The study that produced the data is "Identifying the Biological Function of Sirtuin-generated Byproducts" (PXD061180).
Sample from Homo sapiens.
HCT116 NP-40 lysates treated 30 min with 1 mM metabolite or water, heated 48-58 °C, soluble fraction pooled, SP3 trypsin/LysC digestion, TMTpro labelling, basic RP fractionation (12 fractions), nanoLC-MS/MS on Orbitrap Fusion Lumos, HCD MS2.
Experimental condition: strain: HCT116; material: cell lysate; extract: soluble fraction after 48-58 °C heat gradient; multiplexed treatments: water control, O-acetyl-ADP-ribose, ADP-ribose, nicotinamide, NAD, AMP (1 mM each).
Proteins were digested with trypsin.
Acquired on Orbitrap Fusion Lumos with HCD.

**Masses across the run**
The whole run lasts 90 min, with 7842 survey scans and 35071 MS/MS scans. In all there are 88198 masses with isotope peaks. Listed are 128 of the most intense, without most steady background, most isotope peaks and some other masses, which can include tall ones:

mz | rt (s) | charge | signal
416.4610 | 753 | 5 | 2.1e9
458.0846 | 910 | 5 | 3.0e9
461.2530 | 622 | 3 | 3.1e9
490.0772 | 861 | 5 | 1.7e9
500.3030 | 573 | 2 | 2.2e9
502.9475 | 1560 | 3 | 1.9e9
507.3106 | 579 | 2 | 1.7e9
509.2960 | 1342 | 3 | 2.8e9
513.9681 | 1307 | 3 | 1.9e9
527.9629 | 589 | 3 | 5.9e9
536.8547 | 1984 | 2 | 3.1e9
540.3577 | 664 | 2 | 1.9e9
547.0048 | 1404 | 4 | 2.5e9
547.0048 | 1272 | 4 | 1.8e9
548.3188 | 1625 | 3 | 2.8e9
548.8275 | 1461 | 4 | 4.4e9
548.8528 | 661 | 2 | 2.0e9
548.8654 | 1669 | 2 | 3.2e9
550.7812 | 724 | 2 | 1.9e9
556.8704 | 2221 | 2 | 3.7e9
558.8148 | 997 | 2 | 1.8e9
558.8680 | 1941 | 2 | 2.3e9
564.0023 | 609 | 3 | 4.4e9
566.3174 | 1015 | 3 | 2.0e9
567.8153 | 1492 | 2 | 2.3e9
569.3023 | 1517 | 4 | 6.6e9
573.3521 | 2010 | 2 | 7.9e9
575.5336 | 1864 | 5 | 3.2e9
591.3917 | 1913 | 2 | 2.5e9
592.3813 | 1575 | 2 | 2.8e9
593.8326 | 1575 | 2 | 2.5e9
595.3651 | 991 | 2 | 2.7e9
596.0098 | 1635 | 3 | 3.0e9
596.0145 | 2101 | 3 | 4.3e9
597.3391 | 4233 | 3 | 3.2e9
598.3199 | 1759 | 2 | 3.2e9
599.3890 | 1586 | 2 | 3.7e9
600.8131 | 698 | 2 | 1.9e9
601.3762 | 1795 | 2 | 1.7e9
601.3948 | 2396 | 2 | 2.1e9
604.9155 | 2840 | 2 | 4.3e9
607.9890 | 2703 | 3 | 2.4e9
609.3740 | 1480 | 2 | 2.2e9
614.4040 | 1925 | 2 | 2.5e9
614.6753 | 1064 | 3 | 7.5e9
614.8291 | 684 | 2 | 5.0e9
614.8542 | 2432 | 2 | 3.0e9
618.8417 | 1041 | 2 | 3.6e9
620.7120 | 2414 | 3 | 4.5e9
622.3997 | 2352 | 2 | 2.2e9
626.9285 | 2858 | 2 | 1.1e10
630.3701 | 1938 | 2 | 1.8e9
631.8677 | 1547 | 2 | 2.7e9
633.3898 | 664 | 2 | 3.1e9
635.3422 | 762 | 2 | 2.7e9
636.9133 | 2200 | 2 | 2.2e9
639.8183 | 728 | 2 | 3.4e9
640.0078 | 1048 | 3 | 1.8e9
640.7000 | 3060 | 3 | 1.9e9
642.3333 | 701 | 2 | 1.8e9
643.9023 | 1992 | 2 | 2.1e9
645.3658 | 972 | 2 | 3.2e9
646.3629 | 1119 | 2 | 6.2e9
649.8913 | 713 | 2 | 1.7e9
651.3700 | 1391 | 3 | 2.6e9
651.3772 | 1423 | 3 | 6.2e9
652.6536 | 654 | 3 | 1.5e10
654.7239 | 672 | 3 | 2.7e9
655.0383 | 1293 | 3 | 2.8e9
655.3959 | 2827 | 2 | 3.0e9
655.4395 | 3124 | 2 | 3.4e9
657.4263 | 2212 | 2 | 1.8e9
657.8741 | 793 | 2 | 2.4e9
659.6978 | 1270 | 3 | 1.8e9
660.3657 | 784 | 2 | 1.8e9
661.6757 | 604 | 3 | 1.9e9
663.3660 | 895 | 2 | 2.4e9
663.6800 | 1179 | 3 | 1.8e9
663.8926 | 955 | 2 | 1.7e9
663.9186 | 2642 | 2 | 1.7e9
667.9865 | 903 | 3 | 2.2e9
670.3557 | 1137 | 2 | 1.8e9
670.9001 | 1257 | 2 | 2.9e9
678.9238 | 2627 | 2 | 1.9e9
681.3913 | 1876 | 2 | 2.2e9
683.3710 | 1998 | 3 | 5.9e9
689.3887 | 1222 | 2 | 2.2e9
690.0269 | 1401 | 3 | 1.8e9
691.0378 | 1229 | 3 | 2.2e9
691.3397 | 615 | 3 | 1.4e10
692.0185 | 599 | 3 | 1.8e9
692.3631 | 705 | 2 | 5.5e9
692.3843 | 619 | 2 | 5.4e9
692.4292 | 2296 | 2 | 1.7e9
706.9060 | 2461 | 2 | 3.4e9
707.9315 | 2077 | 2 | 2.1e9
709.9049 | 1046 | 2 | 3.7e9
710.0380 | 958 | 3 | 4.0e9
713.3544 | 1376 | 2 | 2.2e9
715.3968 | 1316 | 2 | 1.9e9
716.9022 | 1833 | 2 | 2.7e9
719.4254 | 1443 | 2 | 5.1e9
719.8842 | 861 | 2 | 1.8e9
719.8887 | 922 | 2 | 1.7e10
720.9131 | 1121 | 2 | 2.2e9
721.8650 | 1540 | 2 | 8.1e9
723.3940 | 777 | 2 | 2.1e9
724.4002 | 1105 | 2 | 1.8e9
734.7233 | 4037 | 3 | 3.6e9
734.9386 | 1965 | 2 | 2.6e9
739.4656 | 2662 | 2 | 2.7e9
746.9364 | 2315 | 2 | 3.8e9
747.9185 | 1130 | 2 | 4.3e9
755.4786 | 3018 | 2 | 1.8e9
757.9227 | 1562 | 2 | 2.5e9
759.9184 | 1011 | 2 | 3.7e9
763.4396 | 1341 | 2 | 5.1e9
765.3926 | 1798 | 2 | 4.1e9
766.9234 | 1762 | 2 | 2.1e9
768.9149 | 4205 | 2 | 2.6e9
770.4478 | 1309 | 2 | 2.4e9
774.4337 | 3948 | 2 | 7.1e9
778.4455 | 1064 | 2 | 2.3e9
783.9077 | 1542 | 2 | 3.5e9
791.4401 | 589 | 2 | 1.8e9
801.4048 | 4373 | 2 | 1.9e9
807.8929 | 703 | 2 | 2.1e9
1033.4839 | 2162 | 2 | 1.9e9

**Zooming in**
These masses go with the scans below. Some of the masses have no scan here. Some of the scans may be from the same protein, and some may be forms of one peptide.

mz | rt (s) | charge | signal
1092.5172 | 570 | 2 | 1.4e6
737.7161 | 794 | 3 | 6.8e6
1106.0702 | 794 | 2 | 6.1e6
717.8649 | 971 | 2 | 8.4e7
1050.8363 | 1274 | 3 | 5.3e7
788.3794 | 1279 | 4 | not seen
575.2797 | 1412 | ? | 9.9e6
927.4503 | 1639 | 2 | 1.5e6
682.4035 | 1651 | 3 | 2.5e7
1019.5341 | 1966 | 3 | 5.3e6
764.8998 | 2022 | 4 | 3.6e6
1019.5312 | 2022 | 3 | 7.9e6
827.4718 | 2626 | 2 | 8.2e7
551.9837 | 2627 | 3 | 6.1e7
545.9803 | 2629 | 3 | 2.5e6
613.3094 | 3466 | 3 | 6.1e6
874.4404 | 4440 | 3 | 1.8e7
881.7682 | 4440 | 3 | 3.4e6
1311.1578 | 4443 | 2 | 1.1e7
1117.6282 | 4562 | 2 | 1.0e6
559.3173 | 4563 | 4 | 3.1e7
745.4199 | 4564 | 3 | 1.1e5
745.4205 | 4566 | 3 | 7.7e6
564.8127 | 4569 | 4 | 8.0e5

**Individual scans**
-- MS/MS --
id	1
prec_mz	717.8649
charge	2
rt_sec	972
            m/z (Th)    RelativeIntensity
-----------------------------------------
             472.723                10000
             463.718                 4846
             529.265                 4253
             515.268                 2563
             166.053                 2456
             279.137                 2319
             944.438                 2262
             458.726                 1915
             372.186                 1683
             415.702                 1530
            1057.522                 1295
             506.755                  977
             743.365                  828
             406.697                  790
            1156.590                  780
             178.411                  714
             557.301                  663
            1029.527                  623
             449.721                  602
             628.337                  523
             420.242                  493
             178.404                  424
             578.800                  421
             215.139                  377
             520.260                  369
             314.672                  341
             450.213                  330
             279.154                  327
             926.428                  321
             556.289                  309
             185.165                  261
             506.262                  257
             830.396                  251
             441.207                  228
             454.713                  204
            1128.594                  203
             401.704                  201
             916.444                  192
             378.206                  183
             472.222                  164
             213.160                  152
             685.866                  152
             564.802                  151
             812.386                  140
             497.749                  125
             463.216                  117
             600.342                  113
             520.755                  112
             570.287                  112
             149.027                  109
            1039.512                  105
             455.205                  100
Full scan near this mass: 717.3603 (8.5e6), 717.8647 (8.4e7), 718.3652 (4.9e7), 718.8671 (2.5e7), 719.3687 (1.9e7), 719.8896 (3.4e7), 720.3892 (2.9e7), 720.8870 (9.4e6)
Candidate sequences: {"(+304.21)-DHADSNIVIM(+15.99)": "99%"}
Fragment annotation: [(166.053, "y1+"), (279.137, "y2+"), (378.206, "y3+"), (420.242, "b1+"), (557.301, "b2+"), (628.337, "b3+"), (743.365, "b4+"), (830.396, "b5+"), (415.702, "b5++"), (944.438, "b6+"), (472.723, "b6++"), (1057.522, "b7+"), (529.265, "b7++"), (1156.590, "b8+"), (578.800, "b8++"), (215.139, "y2-CH4SO+"), (812.386, "b5-H2O+"), (406.697, "b5-H2O++"), (926.428, "b6-H2O+"), (463.718, "b6-H2O++"), (1039.512, "b7-H2O+"), (520.260, "b7-H2O++"), (520.755, "b7-NH3++"), (570.287, "b8-NH3++"), (600.342, "a3+"), (916.444, "a6+"), (1029.527, "a7+"), (1128.594, "a8+"), (685.866, "precursor-CH4SO++"), (185.165, "IV-CO internal"), (213.160, "IV internal")]

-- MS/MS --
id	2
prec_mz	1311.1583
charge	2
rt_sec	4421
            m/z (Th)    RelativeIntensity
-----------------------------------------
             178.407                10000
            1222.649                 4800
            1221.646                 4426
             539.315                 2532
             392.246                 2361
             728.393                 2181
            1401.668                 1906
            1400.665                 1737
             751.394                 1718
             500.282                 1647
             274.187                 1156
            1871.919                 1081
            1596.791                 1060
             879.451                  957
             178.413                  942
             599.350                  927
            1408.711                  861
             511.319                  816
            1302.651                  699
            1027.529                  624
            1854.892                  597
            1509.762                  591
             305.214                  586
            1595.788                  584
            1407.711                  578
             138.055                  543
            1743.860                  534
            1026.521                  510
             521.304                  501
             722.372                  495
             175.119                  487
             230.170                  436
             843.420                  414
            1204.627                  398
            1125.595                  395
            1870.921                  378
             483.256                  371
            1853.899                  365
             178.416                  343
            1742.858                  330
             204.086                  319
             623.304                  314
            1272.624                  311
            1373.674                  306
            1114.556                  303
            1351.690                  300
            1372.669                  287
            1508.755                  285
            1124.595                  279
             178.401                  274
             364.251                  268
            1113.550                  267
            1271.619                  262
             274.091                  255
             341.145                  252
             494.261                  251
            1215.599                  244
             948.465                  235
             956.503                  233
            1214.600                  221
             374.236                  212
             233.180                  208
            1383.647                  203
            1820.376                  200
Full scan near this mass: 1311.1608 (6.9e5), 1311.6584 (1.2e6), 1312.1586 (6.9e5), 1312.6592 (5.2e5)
Candidate sequences: {"(+304.21)-SFPDQFSTGEPPALDEVPEVR": "99%"}
Fragment annotation: [(175.119, "y1+"), (274.187, "y2+"), (500.282, "y4+"), (599.350, "y5+"), (728.393, "y6+"), (843.420, "y7+"), (956.503, "y8+"), (1124.595, "y10+"), (1221.646, "y11+"), (1407.711, "y13+"), (1508.755, "y14+"), (1595.788, "y15+"), (1742.858, "y16+"), (1870.921, "y17+"), (392.246, "b1+"), (539.315, "b2+"), (751.394, "b4+"), (879.451, "b5+"), (1026.521, "b6+"), (1113.550, "b7+"), (1214.600, "b8+"), (1271.619, "b9+"), (1400.665, "b10+"), (483.256, "y4-NH3+"), (1204.627, "y11-NH3+"), (1853.899, "y17-NH3+"), (521.304, "b2-H2O+"), (1383.647, "b10-NH3+"), (364.251, "a1+"), (511.319, "a2+"), (1372.669, "a10+"), (1302.651, "precursor-NH3++"), (341.145, "PDQ internal"), (494.261, "PPALD internal"), (623.304, "PPALDE internal"), (305.214, "whole tag"), (1027.529, "b6+ 13C"), (1114.556, "b7+ 13C"), (1215.599, "b8+ 13C"), (1222.649, "y11+ 13C"), (1272.624, "b9+ 13C"), (1373.674, "a10+ 13C"), (1401.668, "b10+ 13C"), (1408.711, "y13+ 13C"), (1596.791, "y15+ 13C"), (1743.860, "y16+ 13C"), (1854.892, "y17-NH3+ 13C")]

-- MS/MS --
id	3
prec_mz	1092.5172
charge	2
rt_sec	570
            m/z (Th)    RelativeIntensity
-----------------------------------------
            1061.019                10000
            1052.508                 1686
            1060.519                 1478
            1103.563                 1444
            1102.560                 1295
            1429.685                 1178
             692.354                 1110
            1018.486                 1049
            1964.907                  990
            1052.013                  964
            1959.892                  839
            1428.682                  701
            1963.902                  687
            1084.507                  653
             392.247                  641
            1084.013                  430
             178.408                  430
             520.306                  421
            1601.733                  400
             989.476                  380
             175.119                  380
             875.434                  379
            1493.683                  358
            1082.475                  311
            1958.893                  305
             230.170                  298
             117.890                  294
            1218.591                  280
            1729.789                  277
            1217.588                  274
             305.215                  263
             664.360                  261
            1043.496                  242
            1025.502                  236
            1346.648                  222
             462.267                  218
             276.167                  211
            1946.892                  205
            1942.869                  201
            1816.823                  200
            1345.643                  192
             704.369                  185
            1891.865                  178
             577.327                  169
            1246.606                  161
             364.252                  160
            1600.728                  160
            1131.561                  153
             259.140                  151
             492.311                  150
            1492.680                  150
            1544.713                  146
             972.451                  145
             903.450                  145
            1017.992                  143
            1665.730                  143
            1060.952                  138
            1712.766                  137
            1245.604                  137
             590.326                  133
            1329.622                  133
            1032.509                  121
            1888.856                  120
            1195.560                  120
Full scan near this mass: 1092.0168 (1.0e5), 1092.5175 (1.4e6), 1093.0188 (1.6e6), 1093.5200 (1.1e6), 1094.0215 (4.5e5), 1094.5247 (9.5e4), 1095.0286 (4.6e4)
Candidate sequences: {"(+304.21)-SQGDM(+15.99)QDLNGNNQSVTR": "99%"}
Fragment annotation: [(175.119, "y1+"), (276.167, "y2+"), (462.267, "y4+"), (590.326, "y5+"), (704.369, "y6+"), (875.434, "y8+"), (989.476, "y9+"), (1102.560, "y10+"), (1217.588, "y11+"), (1345.643, "y12+"), (1492.680, "y13+"), (392.247, "b1+"), (520.306, "b2+"), (577.327, "b3+"), (692.354, "b4+"), (1082.475, "b7+"), (1195.560, "b8+"), (259.140, "y2-NH3+"), (972.451, "y9-NH3+"), (1428.682, "y13-CH4SO+"), (1600.728, "y15-CH4SO+"), (903.450, "b6-CH4SO+"), (1131.561, "b8-CH4SO+"), (1245.604, "b9-CH4SO+"), (364.252, "a1+"), (492.311, "a2+"), (664.360, "a4+"), (1060.519, "precursor-CH4SO++"), (1084.013, "precursor-NH3++"), (305.215, "whole tag"), (1084.507, "precursor-NH3++ 13C"), (1103.563, "y10+ 13C"), (1218.591, "y11+ 13C"), (1246.606, "b9-CH4SO+ 13C"), (1346.648, "y12+ 13C"), (1429.685, "y13-CH4SO+ 13C")]

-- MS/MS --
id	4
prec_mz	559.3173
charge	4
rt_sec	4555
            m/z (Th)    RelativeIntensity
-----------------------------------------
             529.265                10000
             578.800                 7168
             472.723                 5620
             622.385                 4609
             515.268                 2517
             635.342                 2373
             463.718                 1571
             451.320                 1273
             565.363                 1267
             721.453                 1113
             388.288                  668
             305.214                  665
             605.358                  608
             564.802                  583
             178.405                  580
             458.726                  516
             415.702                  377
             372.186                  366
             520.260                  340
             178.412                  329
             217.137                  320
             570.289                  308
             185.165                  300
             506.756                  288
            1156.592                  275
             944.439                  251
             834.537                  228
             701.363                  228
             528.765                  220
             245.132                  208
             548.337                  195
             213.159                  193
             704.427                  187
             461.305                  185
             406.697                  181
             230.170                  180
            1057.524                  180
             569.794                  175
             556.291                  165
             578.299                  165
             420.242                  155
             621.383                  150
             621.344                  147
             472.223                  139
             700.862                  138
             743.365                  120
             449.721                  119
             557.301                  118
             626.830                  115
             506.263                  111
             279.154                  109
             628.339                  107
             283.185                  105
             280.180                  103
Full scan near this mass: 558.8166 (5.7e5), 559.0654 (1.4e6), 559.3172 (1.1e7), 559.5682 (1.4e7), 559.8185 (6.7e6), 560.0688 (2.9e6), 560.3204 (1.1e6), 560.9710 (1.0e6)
Compared with scan 1, the neutral mass is about 799.52 Da heavier. Recurring here: scan 1's b4+, b5++, b6+, b6++, b7+, b7++, b8+ and b8++.
Candidate sequences: {"(+304.21)-DHADSNIVIMLVGNK(+304.21)": "99%"}
Fragment annotation: [(451.320, "y1+"), (565.363, "y2+"), (283.185, "y2++"), (622.385, "y3+"), (721.453, "y4+"), (834.537, "y5+"), (420.242, "b1+"), (557.301, "b2+"), (279.154, "b2++"), (628.339, "b3+"), (743.365, "b4+"), (372.186, "b4++"), (415.702, "b5++"), (944.439, "b6+"), (472.723, "b6++"), (1057.524, "b7+"), (529.265, "b7++"), (1156.592, "b8+"), (578.800, "b8++"), (635.342, "b9++"), (700.862, "b10++"), (548.337, "y2-NH3+"), (605.358, "y3-NH3+"), (704.427, "y4-NH3+"), (406.697, "b5-H2O++"), (463.718, "b6-H2O++"), (520.260, "b7-H2O++"), (569.794, "b8-H2O++"), (570.289, "b8-NH3++"), (626.830, "b9-NH3++"), (185.165, "IV-CO internal"), (213.159, "IV internal"), (217.137, "IM-CO internal"), (245.132, "IM internal"), (305.214, "whole tag"), (701.363, "b10++ 13C")]

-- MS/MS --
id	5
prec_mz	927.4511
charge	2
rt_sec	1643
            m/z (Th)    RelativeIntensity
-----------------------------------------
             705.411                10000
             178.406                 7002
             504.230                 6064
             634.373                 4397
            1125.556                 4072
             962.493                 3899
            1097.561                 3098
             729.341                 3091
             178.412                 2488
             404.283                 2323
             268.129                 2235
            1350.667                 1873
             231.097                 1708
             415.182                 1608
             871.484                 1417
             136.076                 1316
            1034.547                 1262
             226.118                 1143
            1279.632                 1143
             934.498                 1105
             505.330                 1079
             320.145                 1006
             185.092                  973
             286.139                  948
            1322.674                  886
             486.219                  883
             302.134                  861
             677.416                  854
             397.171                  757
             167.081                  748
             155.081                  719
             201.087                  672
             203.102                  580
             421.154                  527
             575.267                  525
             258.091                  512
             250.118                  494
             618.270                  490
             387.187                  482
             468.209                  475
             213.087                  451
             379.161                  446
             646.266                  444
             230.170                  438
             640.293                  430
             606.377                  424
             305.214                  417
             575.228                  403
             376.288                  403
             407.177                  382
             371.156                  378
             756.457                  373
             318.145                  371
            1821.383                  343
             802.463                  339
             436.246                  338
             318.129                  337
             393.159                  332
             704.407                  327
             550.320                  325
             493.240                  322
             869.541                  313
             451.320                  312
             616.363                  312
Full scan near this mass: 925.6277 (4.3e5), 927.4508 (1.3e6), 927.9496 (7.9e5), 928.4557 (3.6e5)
Candidate sequences: {"(+304.21)-VTEAPC(+57.02)YPGAPSTEA": "99%"}
Fragment annotation: [(320.145, "y3+"), (407.177, "y4+"), (504.230, "y5+"), (575.267, "y6+"), (729.341, "y8+"), (404.283, "b1+"), (505.330, "b2+"), (634.373, "b3+"), (705.411, "b4+"), (802.463, "b5+"), (962.493, "b6+"), (1125.556, "b7+"), (1279.632, "b9+"), (1350.667, "b10+"), (201.087, "y2-H2O+"), (302.134, "y3-H2O+"), (486.219, "y5-H2O+"), (616.363, "b3-H2O+"), (376.288, "a1+"), (606.377, "a3+"), (677.416, "a4+"), (934.498, "a6+"), (1097.561, "a7+"), (1322.674, "a10+"), (155.081, "PG internal"), (167.081, "PS-H2O internal"), (185.092, "PS internal"), (203.102, "TE-CO internal"), (213.087, "TE-H2O internal"), (226.118, "PGA internal"), (231.097, "TE internal"), (258.091, "PC(+57.02) internal"), (268.129, "PST-H2O internal"), (286.139, "PST internal"), (318.129, "STE internal"), (318.145, "YPG internal"), (415.182, "PSTE internal"), (421.154, "PC(+57.02)Y internal"), (575.228, "PC(+57.02)YPG internal"), (646.266, "PC(+57.02)YPGA internal"), (136.076, "imm Y"), (305.214, "whole tag")]

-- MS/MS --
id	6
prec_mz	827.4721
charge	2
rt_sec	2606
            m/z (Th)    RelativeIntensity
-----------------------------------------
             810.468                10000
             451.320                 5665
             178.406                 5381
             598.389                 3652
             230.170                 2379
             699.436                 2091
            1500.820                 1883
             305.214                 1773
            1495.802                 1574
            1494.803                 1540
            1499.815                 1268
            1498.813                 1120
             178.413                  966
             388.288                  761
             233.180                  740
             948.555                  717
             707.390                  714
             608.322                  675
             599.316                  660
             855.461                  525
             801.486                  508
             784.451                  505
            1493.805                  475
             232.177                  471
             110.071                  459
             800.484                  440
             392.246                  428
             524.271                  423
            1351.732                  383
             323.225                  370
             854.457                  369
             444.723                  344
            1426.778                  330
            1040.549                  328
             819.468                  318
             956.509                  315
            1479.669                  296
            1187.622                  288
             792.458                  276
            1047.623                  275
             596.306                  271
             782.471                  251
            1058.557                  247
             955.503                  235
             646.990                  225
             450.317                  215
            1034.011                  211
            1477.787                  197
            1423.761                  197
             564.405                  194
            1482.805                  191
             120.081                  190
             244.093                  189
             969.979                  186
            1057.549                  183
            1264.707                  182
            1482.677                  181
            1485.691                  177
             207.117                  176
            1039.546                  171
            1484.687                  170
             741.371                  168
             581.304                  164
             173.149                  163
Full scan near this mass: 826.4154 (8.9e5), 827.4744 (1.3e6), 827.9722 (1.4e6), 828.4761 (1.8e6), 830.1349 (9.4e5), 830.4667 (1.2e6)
Candidate sequences: {"(+304.21)-SSEVFTTFK(+304.21)": "99%"}
Fragment annotation: [(451.320, "y1+"), (598.389, "y2+"), (699.436, "y3+"), (800.484, "y4+"), (392.246, "b1+"), (608.322, "b3+"), (707.390, "b4+"), (854.457, "b5+"), (955.503, "b6+"), (782.471, "y4-H2O+"), (120.081, "imm F"), (305.214, "whole tag")]

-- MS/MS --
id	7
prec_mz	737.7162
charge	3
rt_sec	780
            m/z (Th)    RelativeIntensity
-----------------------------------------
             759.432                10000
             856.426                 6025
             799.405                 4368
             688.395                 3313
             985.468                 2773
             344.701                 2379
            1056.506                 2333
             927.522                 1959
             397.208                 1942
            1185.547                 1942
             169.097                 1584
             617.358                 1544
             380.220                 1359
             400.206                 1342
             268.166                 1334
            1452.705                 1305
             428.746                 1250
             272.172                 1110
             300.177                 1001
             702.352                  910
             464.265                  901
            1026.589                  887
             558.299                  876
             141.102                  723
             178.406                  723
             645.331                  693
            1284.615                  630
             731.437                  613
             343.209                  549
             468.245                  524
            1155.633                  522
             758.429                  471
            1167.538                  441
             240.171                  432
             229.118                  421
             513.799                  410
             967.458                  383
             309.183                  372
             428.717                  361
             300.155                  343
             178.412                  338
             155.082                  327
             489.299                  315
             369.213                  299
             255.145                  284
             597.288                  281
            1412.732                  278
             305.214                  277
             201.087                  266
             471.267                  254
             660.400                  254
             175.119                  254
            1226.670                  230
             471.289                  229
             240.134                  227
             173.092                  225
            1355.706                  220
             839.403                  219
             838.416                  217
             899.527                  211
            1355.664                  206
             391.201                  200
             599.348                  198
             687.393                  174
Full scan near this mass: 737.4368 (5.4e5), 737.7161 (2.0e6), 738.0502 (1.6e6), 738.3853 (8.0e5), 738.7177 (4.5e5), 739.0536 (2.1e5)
Candidate sequences: {"(+304.21)-PSQAAPAVEAEGPGSSQAPR": "99%"}
Fragment annotation: [(175.119, "y1+"), (272.172, "y2+"), (343.209, "y3+"), (471.267, "y4+"), (558.299, "y5+"), (645.331, "y6+"), (702.352, "y7+"), (799.405, "y8+"), (400.206, "y8++"), (856.426, "y9+"), (428.717, "y9++"), (985.468, "y10+"), (1056.506, "y11+"), (1185.547, "y12+"), (1284.615, "y13+"), (1355.664, "y14+"), (1452.705, "y15+"), (489.299, "b2+"), (617.358, "b3+"), (688.395, "b4+"), (759.432, "b5+"), (927.522, "b7+"), (1026.589, "b8+"), (1155.633, "b9+"), (1226.670, "b10+"), (1355.706, "b11+"), (1412.732, "b12+"), (255.145, "y2-NH3+"), (391.201, "y8-H2O++"), (838.416, "y9-H2O+"), (839.403, "y9-NH3+"), (967.458, "y10-H2O+"), (1167.538, "y12-H2O+"), (471.289, "b2-H2O+"), (599.348, "b3-H2O+"), (660.400, "a4+"), (731.437, "a5+"), (899.527, "a7+"), (141.102, "AP-CO internal"), (155.082, "GP internal"), (169.097, "AP internal"), (173.092, "EA-CO internal"), (201.087, "EA internal"), (229.118, "VE internal"), (240.134, "AAP internal"), (268.166, "PAV internal"), (300.155, "AVE internal"), (397.208, "PAVE internal"), (468.245, "PAVEA internal"), (597.288, "PAVEAE internal"), (305.214, "whole tag")]

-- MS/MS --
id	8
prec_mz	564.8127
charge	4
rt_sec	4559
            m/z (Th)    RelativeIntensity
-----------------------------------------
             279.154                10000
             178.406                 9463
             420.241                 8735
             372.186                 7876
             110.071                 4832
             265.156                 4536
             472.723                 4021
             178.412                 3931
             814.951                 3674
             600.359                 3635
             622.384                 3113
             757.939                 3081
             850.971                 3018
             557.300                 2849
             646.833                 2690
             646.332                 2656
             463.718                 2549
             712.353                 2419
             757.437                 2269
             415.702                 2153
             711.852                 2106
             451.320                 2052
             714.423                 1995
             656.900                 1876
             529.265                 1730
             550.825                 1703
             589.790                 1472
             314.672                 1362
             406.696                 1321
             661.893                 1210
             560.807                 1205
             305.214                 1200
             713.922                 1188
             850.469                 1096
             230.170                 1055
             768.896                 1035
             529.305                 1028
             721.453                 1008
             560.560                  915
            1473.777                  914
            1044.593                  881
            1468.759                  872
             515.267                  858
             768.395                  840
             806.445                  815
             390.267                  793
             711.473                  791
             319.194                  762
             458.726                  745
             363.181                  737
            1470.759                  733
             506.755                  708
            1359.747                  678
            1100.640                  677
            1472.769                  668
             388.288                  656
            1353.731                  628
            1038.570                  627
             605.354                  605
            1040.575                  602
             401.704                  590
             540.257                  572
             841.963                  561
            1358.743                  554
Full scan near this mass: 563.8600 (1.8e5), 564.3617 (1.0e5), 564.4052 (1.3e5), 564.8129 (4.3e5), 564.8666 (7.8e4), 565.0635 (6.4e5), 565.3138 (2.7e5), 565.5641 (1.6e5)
Candidate sequences: unassigned

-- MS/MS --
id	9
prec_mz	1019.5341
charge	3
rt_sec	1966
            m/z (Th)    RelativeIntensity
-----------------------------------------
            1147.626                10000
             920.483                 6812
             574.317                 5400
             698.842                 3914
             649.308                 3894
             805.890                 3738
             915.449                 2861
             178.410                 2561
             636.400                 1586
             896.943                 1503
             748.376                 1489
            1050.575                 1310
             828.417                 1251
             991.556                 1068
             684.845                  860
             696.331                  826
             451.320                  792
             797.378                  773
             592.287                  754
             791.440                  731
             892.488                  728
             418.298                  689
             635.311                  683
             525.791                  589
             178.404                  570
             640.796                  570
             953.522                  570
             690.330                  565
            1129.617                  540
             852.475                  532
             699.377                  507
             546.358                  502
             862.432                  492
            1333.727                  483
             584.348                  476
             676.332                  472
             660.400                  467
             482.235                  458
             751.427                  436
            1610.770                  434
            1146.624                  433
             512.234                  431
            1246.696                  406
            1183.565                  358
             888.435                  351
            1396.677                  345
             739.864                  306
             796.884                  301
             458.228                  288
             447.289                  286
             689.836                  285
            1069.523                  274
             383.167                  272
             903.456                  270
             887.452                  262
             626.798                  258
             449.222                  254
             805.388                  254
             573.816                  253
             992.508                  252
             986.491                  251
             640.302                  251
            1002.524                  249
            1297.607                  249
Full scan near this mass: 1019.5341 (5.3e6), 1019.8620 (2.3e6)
Candidate sequences: {"(+304.21)-AAHDESPGNNVVDISVPPTTDGQK(+304.21)": "99%"}
Fragment annotation: [(451.320, "y1+"), (636.400, "y3+"), (751.427, "y4+"), (852.475, "y5+"), (953.522, "y6+"), (1050.575, "y7+"), (525.791, "y7++"), (1147.626, "y8+"), (574.317, "y8++"), (1246.696, "y9+"), (1333.727, "y10+"), (447.289, "b2+"), (584.348, "b3+"), (699.377, "b4+"), (828.417, "b5+"), (915.449, "b6+"), (458.228, "b6++"), (1069.523, "b8+"), (1183.565, "b9+"), (592.287, "b9++"), (1297.607, "b10+"), (649.308, "b10++"), (1396.677, "b11+"), (698.842, "b11++"), (748.376, "b12++"), (1610.770, "b13+"), (805.890, "b13++"), (862.432, "b14++"), (1129.617, "y8-H2O+"), (449.222, "b6-H2O++"), (640.302, "b10-H2O++"), (640.796, "b10-NH3++"), (689.836, "b11-H2O++"), (690.330, "b11-NH3++"), (739.864, "b12-NH3++"), (796.884, "b13-H2O++"), (797.378, "b13-NH3++"), (896.943, "b15-H2O++"), (887.452, "a6+"), (383.167, "PGNN internal"), (482.235, "PGNNV internal"), (512.234, "PPTTD internal")]

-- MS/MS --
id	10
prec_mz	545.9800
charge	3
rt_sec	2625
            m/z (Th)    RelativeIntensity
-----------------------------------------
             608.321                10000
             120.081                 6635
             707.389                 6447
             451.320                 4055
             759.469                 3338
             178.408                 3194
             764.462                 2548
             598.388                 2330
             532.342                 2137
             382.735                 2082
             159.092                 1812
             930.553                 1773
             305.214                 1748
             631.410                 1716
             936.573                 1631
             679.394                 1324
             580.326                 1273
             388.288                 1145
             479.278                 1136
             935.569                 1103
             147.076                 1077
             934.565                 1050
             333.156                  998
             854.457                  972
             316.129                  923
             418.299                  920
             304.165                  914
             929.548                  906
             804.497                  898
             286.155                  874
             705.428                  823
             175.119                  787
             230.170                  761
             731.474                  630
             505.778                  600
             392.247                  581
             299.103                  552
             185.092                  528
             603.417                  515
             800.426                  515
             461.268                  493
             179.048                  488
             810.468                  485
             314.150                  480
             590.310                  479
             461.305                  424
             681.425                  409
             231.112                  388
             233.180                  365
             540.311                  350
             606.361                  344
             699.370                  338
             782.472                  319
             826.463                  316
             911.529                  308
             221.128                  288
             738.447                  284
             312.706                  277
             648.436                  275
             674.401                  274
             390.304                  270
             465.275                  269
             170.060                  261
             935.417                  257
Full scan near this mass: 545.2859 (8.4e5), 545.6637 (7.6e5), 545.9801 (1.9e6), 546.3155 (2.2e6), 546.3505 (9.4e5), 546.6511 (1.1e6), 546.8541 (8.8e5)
Against scan 6, the neutral mass is about 18.01 Da lighter. Recurring here: scan 6's b1+, b3+, b4+, b5+, y1+ and y2+. Shifted by that mass: that scan's y3+ to 681.425, y4+ to 782.472.
Candidate sequences: {"(+304.21)-SSEVFTT(-18.01)FK(+304.21)": "80%", "(+304.21)-SSEVFT(-18.01)TFK(+304.21)": "10%"}
These differ only in where the modification sits.
Fragment annotation (best match): [(451.320, "y1+"), (598.388, "y2+"), (681.425, "y3+"), (782.472, "y4+"), (929.548, "y5+"), (465.275, "y5++"), (392.247, "b1+"), (479.278, "b2+"), (608.321, "b3+"), (707.389, "b4+"), (854.457, "b5+"), (764.462, "y4-H2O+"), (382.735, "y4-H2O++"), (911.529, "y5-H2O+"), (461.268, "b2-H2O+"), (590.310, "b3-H2O+"), (580.326, "a3+"), (679.394, "a4+"), (826.463, "a5+"), (185.092, "TT(-18.01) internal"), (231.112, "T(-18.01)F internal"), (120.081, "imm F"), (305.214, "whole tag")]

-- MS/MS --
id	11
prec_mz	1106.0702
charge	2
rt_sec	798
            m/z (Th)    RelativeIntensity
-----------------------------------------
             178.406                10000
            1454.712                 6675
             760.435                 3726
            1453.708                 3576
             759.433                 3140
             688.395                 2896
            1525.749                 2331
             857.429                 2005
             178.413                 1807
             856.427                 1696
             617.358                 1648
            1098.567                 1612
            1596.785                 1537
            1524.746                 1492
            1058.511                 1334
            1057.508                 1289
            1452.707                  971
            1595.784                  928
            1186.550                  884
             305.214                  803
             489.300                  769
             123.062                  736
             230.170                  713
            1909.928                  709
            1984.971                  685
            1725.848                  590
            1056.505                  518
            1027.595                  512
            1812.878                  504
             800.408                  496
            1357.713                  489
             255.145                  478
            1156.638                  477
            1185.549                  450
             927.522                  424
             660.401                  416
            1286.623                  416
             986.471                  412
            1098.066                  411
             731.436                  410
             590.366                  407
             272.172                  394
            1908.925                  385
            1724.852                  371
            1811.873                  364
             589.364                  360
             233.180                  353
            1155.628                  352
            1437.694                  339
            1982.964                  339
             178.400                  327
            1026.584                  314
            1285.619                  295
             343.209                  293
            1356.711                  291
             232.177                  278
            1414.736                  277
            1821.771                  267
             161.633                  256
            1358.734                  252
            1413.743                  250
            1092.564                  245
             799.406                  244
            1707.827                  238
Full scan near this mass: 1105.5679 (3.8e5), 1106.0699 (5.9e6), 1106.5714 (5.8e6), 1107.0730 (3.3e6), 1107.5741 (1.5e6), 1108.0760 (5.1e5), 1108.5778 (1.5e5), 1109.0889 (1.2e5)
Same neutral mass as scan 7, in a different charge state and at about the same time. Shared peaks include scan 7's b9+, y2+, y3+, y8+, y9+, y11+, y12+ and y15+.
Candidate sequences: {"(+304.21)-PSQAAPAVEAEGPGSSQAPR": "99%"}
Fragment annotation: [(272.172, "y2+"), (343.209, "y3+"), (799.406, "y8+"), (856.427, "y9+"), (1056.505, "y11+"), (1185.549, "y12+"), (1452.707, "y15+"), (489.300, "b2+"), (617.358, "b3+"), (688.395, "b4+"), (759.433, "b5+"), (927.522, "b7+"), (1026.584, "b8+"), (1155.628, "b9+"), (255.145, "y2-NH3+"), (589.364, "a3+"), (660.401, "a4+"), (731.436, "a5+"), (305.214, "whole tag"), (1156.638, "b9+ 13C")]

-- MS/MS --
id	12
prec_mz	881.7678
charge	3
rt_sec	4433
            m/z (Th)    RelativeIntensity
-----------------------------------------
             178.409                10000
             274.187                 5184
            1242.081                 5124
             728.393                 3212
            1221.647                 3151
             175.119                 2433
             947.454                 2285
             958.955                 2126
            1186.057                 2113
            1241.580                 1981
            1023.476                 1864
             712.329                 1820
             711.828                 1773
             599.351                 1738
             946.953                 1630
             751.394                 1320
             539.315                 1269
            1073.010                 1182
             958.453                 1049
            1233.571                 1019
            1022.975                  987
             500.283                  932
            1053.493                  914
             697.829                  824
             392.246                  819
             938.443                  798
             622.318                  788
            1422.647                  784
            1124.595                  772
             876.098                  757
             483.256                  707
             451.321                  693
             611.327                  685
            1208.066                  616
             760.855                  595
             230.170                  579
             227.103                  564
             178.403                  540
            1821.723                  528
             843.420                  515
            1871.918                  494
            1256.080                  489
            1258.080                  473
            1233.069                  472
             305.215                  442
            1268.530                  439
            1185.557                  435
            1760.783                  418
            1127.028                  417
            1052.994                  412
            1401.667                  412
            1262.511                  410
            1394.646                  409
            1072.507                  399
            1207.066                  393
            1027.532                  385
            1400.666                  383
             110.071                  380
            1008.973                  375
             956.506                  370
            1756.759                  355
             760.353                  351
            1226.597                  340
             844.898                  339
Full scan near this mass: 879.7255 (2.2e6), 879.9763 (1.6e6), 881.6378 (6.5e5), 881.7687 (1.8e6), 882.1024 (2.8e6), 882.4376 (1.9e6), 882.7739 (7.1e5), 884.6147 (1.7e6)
Against scan 2, the neutral mass is about 21.98 Da heavier. Shared peaks include that scan's y2+, y4+, y5+, y6+, y7+, y8+, y10+ and y11+. Shifted by that mass: that scan's b10+ to 1422.647.
Candidate sequences: {"(+304.21)-SFPDQFSTGEPPALDEVPEVR with a sodium ion in place of a proton (+21.982 Da) (unlocalised)": "90%"}
Fragment annotation: [(175.119, "y1+"), (274.187, "y2+"), (500.283, "y4+"), (599.351, "y5+"), (728.393, "y6+"), (843.420, "y7+"), (956.506, "y8+"), (1027.532, "y9+"), (1124.595, "y10+"), (1221.647, "y11+"), (611.327, "y11++"), (946.953, "y17++"), (1052.994, "y19++"), (392.246, "b1+"), (539.315, "b2+"), (751.394, "b4+"), (1422.647, "b10+"), (483.256, "y4-NH3+"), (938.443, "y17-NH3++"), (1394.646, "a10+"), (876.098, "precursor-NH3+++"), (305.215, "whole tag"), (947.454, "y17++ 13C"), (1053.493, "y19++ 13C")]

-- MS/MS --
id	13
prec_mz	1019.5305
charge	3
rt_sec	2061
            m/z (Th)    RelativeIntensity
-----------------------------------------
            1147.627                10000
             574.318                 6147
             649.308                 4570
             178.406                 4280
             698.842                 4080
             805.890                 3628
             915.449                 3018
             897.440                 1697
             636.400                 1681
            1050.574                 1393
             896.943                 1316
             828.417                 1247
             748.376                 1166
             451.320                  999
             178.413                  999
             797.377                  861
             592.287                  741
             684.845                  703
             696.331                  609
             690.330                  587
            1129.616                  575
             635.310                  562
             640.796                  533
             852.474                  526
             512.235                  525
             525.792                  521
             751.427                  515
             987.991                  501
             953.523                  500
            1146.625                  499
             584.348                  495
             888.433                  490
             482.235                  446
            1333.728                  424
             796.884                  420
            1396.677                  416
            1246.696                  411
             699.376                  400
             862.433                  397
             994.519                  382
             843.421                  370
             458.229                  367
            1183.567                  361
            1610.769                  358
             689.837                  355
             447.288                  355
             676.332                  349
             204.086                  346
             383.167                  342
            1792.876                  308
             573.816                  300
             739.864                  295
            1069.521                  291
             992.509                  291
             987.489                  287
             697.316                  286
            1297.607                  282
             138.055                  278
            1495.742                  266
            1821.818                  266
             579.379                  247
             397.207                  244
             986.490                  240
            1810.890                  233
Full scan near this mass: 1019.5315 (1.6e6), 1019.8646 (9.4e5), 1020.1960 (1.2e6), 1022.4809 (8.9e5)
The same precursor as scan 9, but 2 min later. Shared peaks include that scan's y5+, y6+, y7+, y7++, y8+, y8++, y9+ and y10+.
Candidate sequences: {"(+304.21)-AAHDESPGNNVVDISVPPTTDGQK(+304.21)": "99%"}
Fragment annotation: [(451.320, "y1+"), (579.379, "y2+"), (636.400, "y3+"), (751.427, "y4+"), (852.474, "y5+"), (953.523, "y6+"), (1050.574, "y7+"), (525.792, "y7++"), (1147.627, "y8+"), (574.318, "y8++"), (1246.696, "y9+"), (1333.728, "y10+"), (447.288, "b2+"), (584.348, "b3+"), (699.376, "b4+"), (828.417, "b5+"), (915.449, "b6+"), (458.229, "b6++"), (1069.521, "b8+"), (1183.567, "b9+"), (592.287, "b9++"), (1297.607, "b10+"), (649.308, "b10++"), (1396.677, "b11+"), (698.842, "b11++"), (1495.742, "b12+"), (748.376, "b12++"), (1610.769, "b13+"), (805.890, "b13++"), (862.433, "b14++"), (1810.890, "b15+"), (1129.616, "y8-H2O+"), (897.440, "b6-H2O+"), (640.796, "b10-NH3++"), (689.837, "b11-H2O++"), (690.330, "b11-NH3++"), (739.864, "b12-NH3++"), (796.884, "b13-H2O++"), (797.377, "b13-NH3++"), (1792.876, "b15-H2O+"), (896.943, "b15-H2O++"), (383.167, "PGNN internal"), (397.207, "PPTT internal"), (482.235, "PGNNV internal"), (512.235, "PPTTD internal")]

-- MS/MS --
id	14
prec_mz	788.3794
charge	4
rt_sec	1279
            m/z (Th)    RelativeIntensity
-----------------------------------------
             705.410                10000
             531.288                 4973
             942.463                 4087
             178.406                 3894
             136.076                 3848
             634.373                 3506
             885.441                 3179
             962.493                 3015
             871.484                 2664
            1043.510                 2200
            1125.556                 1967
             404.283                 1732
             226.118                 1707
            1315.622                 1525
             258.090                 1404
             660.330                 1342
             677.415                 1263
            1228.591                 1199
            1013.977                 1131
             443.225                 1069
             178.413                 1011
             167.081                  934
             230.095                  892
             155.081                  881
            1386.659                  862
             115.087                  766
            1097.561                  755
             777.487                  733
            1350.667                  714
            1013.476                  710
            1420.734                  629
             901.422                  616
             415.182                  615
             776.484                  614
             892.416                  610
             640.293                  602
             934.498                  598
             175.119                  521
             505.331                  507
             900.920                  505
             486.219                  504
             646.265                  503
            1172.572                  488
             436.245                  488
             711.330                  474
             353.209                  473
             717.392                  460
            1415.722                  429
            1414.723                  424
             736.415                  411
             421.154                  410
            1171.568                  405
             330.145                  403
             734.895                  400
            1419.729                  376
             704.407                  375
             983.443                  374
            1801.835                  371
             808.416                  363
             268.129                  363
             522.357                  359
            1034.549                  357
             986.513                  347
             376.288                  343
Compared with scan 5, the neutral mass is about 1296.60 Da heavier. Shared peaks include scan 5's b1+, b2+, b3+, b4+, b6+, b7+ and b10+.
Candidate sequences: {"(+304.21)-VTEAPC(+57.02)YPGAPSTEASGQTGPQEPTSAR": "99%"}
Fragment annotation: [(175.119, "y1+"), (531.288, "y5+"), (660.330, "y6+"), (885.441, "y8+"), (443.225, "y8++"), (942.463, "y9+"), (1043.510, "y10+"), (1171.568, "y11+"), (1228.591, "y12+"), (1315.622, "y13+"), (1386.659, "y14+"), (900.920, "y18++"), (1013.476, "y21++"), (404.283, "b1+"), (505.331, "b2+"), (634.373, "b3+"), (705.410, "b4+"), (962.493, "b6+"), (1125.556, "b7+"), (1350.667, "b10+"), (892.416, "y18-NH3++"), (376.288, "a1+"), (677.415, "a4+"), (934.498, "a6+"), (1097.561, "a7+"), (155.081, "PG internal"), (226.118, "PQ internal"), (230.095, "PC(+57.02)-CO internal"), (258.090, "PC(+57.02) internal"), (415.182, "PSTE internal"), (421.154, "PC(+57.02)Y internal"), (486.219, "PSTEA internal"), (640.293, "PQEPTS internal"), (646.265, "PC(+57.02)YPGA internal"), (136.076, "imm Y"), (901.422, "y18++ 13C"), (1013.977, "y21++ 13C"), (1172.572, "y11+ 13C")]

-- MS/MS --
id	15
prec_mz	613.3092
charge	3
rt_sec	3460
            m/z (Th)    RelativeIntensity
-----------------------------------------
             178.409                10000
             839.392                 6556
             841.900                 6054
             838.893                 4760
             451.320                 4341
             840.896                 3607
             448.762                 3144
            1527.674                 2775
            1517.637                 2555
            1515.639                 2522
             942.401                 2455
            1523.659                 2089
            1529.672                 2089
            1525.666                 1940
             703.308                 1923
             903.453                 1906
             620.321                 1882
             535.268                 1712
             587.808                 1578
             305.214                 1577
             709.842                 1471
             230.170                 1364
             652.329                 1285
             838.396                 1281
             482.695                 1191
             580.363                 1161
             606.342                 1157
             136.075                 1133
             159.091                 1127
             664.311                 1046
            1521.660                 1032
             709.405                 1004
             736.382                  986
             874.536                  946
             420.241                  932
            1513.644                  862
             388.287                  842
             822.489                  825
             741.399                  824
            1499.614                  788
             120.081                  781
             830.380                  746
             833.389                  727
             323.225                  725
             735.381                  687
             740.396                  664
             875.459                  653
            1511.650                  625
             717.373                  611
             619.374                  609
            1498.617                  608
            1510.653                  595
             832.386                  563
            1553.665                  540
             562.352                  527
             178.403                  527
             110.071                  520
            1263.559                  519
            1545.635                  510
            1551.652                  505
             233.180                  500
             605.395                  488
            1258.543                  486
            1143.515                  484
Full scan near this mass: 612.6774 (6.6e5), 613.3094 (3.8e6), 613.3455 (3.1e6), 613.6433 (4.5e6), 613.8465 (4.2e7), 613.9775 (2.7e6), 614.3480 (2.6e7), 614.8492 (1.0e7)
Candidate sequences: {"(+304.21)-DDEYDYLFK(+304.21) with a sodium ion in place of a proton (+21.982 Da); the site is not settled": "90%"}
Fragment annotation: [(451.320, "y1+"), (874.536, "y4+"), (587.808, "y6++"), (652.329, "y7++"), (709.842, "y8++"), (420.241, "b1+"), (535.268, "b2+"), (664.311, "b3+"), (120.081, "imm F"), (136.075, "imm Y"), (305.214, "whole tag")]

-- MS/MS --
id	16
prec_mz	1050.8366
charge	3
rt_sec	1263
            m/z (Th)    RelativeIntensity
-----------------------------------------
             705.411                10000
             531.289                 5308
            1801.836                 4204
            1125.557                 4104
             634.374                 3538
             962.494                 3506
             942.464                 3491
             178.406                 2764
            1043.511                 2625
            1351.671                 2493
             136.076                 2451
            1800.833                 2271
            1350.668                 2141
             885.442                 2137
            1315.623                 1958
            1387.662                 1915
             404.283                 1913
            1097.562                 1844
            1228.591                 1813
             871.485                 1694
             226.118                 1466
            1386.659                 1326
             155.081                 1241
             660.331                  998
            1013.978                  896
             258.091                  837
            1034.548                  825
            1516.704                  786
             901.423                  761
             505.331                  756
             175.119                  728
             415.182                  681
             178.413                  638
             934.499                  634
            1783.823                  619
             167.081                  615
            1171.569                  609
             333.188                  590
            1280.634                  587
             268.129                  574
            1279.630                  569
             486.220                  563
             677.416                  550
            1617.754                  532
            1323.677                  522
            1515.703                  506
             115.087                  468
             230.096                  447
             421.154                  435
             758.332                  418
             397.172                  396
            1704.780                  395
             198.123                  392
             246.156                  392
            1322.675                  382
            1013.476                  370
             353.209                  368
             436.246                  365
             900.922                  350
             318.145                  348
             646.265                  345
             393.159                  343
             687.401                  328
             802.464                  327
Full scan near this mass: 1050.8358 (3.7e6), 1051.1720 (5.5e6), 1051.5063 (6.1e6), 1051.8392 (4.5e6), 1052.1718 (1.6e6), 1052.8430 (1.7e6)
The same neutral mass as scan 14, in a different charge state and at about the same time. Shared peaks include scan 14's y9+, y10+, y11+, y12+, y13+, y14+, y18++ and y21++.
Candidate sequences: {"(+304.21)-VTEAPC(+57.02)YPGAPSTEASGQTGPQEPTSAR": "99%"}
Fragment annotation: [(175.119, "y1+"), (246.156, "y2+"), (333.188, "y3+"), (531.289, "y5+"), (660.331, "y6+"), (885.442, "y8+"), (942.464, "y9+"), (1043.511, "y10+"), (1171.569, "y11+"), (1228.591, "y12+"), (1315.623, "y13+"), (1386.659, "y14+"), (1515.703, "y15+"), (1800.833, "y18+"), (900.922, "y18++"), (1013.476, "y21++"), (404.283, "b1+"), (505.331, "b2+"), (634.374, "b3+"), (705.411, "b4+"), (802.464, "b5+"), (962.494, "b6+"), (1125.557, "b7+"), (1279.630, "b9+"), (1350.668, "b10+"), (1783.823, "y18-NH3+"), (687.401, "b4-H2O+"), (677.416, "a4+"), (934.499, "a6+"), (1097.562, "a7+"), (1322.675, "a10+"), (155.081, "PG internal"), (198.123, "PQ-CO internal"), (226.118, "PQ internal"), (230.096, "PC(+57.02)-CO internal"), (258.091, "PC(+57.02) internal"), (318.145, "YPG internal"), (415.182, "PSTE internal"), (421.154, "PC(+57.02)Y internal"), (486.220, "PSTEA internal"), (646.265, "PC(+57.02)YPGA internal"), (136.076, "imm Y"), (1280.634, "b9+ 13C"), (1323.677, "a10+ 13C"), (1351.671, "b10+ 13C"), (1387.662, "y14+ 13C"), (1516.704, "y15+ 13C"), (1801.836, "y18+ 13C")]

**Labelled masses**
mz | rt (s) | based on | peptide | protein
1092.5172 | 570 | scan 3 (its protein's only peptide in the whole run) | (+304.21)-SQGDM(+15.99)QDLNGNNQSVTR | STAT3 (rests on one peptide)
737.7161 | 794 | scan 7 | (+304.21)-PSQAAPAVEAEGPGSSQAPR | TXLNA
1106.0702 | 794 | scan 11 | (+304.21)-PSQAAPAVEAEGPGSSQAPR | TXLNA
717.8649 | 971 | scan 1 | (+304.21)-DHADSNIVIM(+15.99) | RAB11B (or a close relative)
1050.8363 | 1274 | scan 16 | (+304.21)-VTEAPC(+57.02)YPGAPSTEASGQTGPQEPTSAR | TXLNA
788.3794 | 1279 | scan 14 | (+304.21)-VTEAPC(+57.02)YPGAPSTEASGQTGPQEPTSAR | TXLNA
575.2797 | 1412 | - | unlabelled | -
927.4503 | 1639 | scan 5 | (+304.21)-VTEAPC(+57.02)YPGAPSTEA | TXLNA
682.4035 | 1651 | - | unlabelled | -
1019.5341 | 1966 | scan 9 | (+304.21)-AAHDESPGNNVVDISVPPTTDGQK(+304.21) | RAB11B
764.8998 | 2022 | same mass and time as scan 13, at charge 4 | (+304.21)-AAHDESPGNNVVDISVPPTTDGQK(+304.21) | RAB11B
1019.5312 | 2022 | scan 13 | (+304.21)-AAHDESPGNNVVDISVPPTTDGQK(+304.21) | RAB11B
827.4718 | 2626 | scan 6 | (+304.21)-SSEVFTTFK(+304.21) | TXLNA
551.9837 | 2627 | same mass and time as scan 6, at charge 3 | (+304.21)-SSEVFTTFK(+304.21) | TXLNA
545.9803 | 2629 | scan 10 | (+304.21)-SSEVFTT(-18.01)FK(+304.21) (site uncertain) | TXLNA
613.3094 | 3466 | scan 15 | (+304.21)-DDEYDYLFK(+304.21) + a sodium ion in place of a proton (+21.982 Da) (site open) | RAB11B (or a close relative)
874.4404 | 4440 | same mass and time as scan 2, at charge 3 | (+304.21)-SFPDQFSTGEPPALDEVPEVR | CPD
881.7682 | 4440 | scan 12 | (+304.21)-SFPDQFSTGEPPALDEVPEVR, carrying a sodium ion in place of a proton (+21.982 Da) at an undetermined site | CPD
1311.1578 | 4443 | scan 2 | (+304.21)-SFPDQFSTGEPPALDEVPEVR | CPD
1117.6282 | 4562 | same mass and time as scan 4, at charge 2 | (+304.21)-DHADSNIVIMLVGNK(+304.21) | RAB11B (or a close relative)
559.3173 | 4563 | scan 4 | (+304.21)-DHADSNIVIMLVGNK(+304.21) | RAB11B (or a close relative)
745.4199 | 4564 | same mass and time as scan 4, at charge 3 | (+304.21)-DHADSNIVIMLVGNK(+304.21) | RAB11B (or a close relative)
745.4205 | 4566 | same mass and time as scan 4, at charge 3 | (+304.21)-DHADSNIVIMLVGNK(+304.21) | RAB11B (or a close relative)
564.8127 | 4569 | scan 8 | unlabelled | -

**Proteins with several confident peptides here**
- Scans 1, 4, 9, 13 and 15: 4 peptides of Ras-related protein Rab-11B (RAB11B, Q15907). These scans cover residues 5-13, 111-125 and 185-208 of its 218 residues. 3 of the peptides could also come from a close relative.
- Scans 5, 6, 7, 10, 11, 14 and 16: 4 peptides of Alpha-taxilin (TXLNA, P40222). These scans cover residues 34-53, 404-412 and 518-545 of its 546 residues.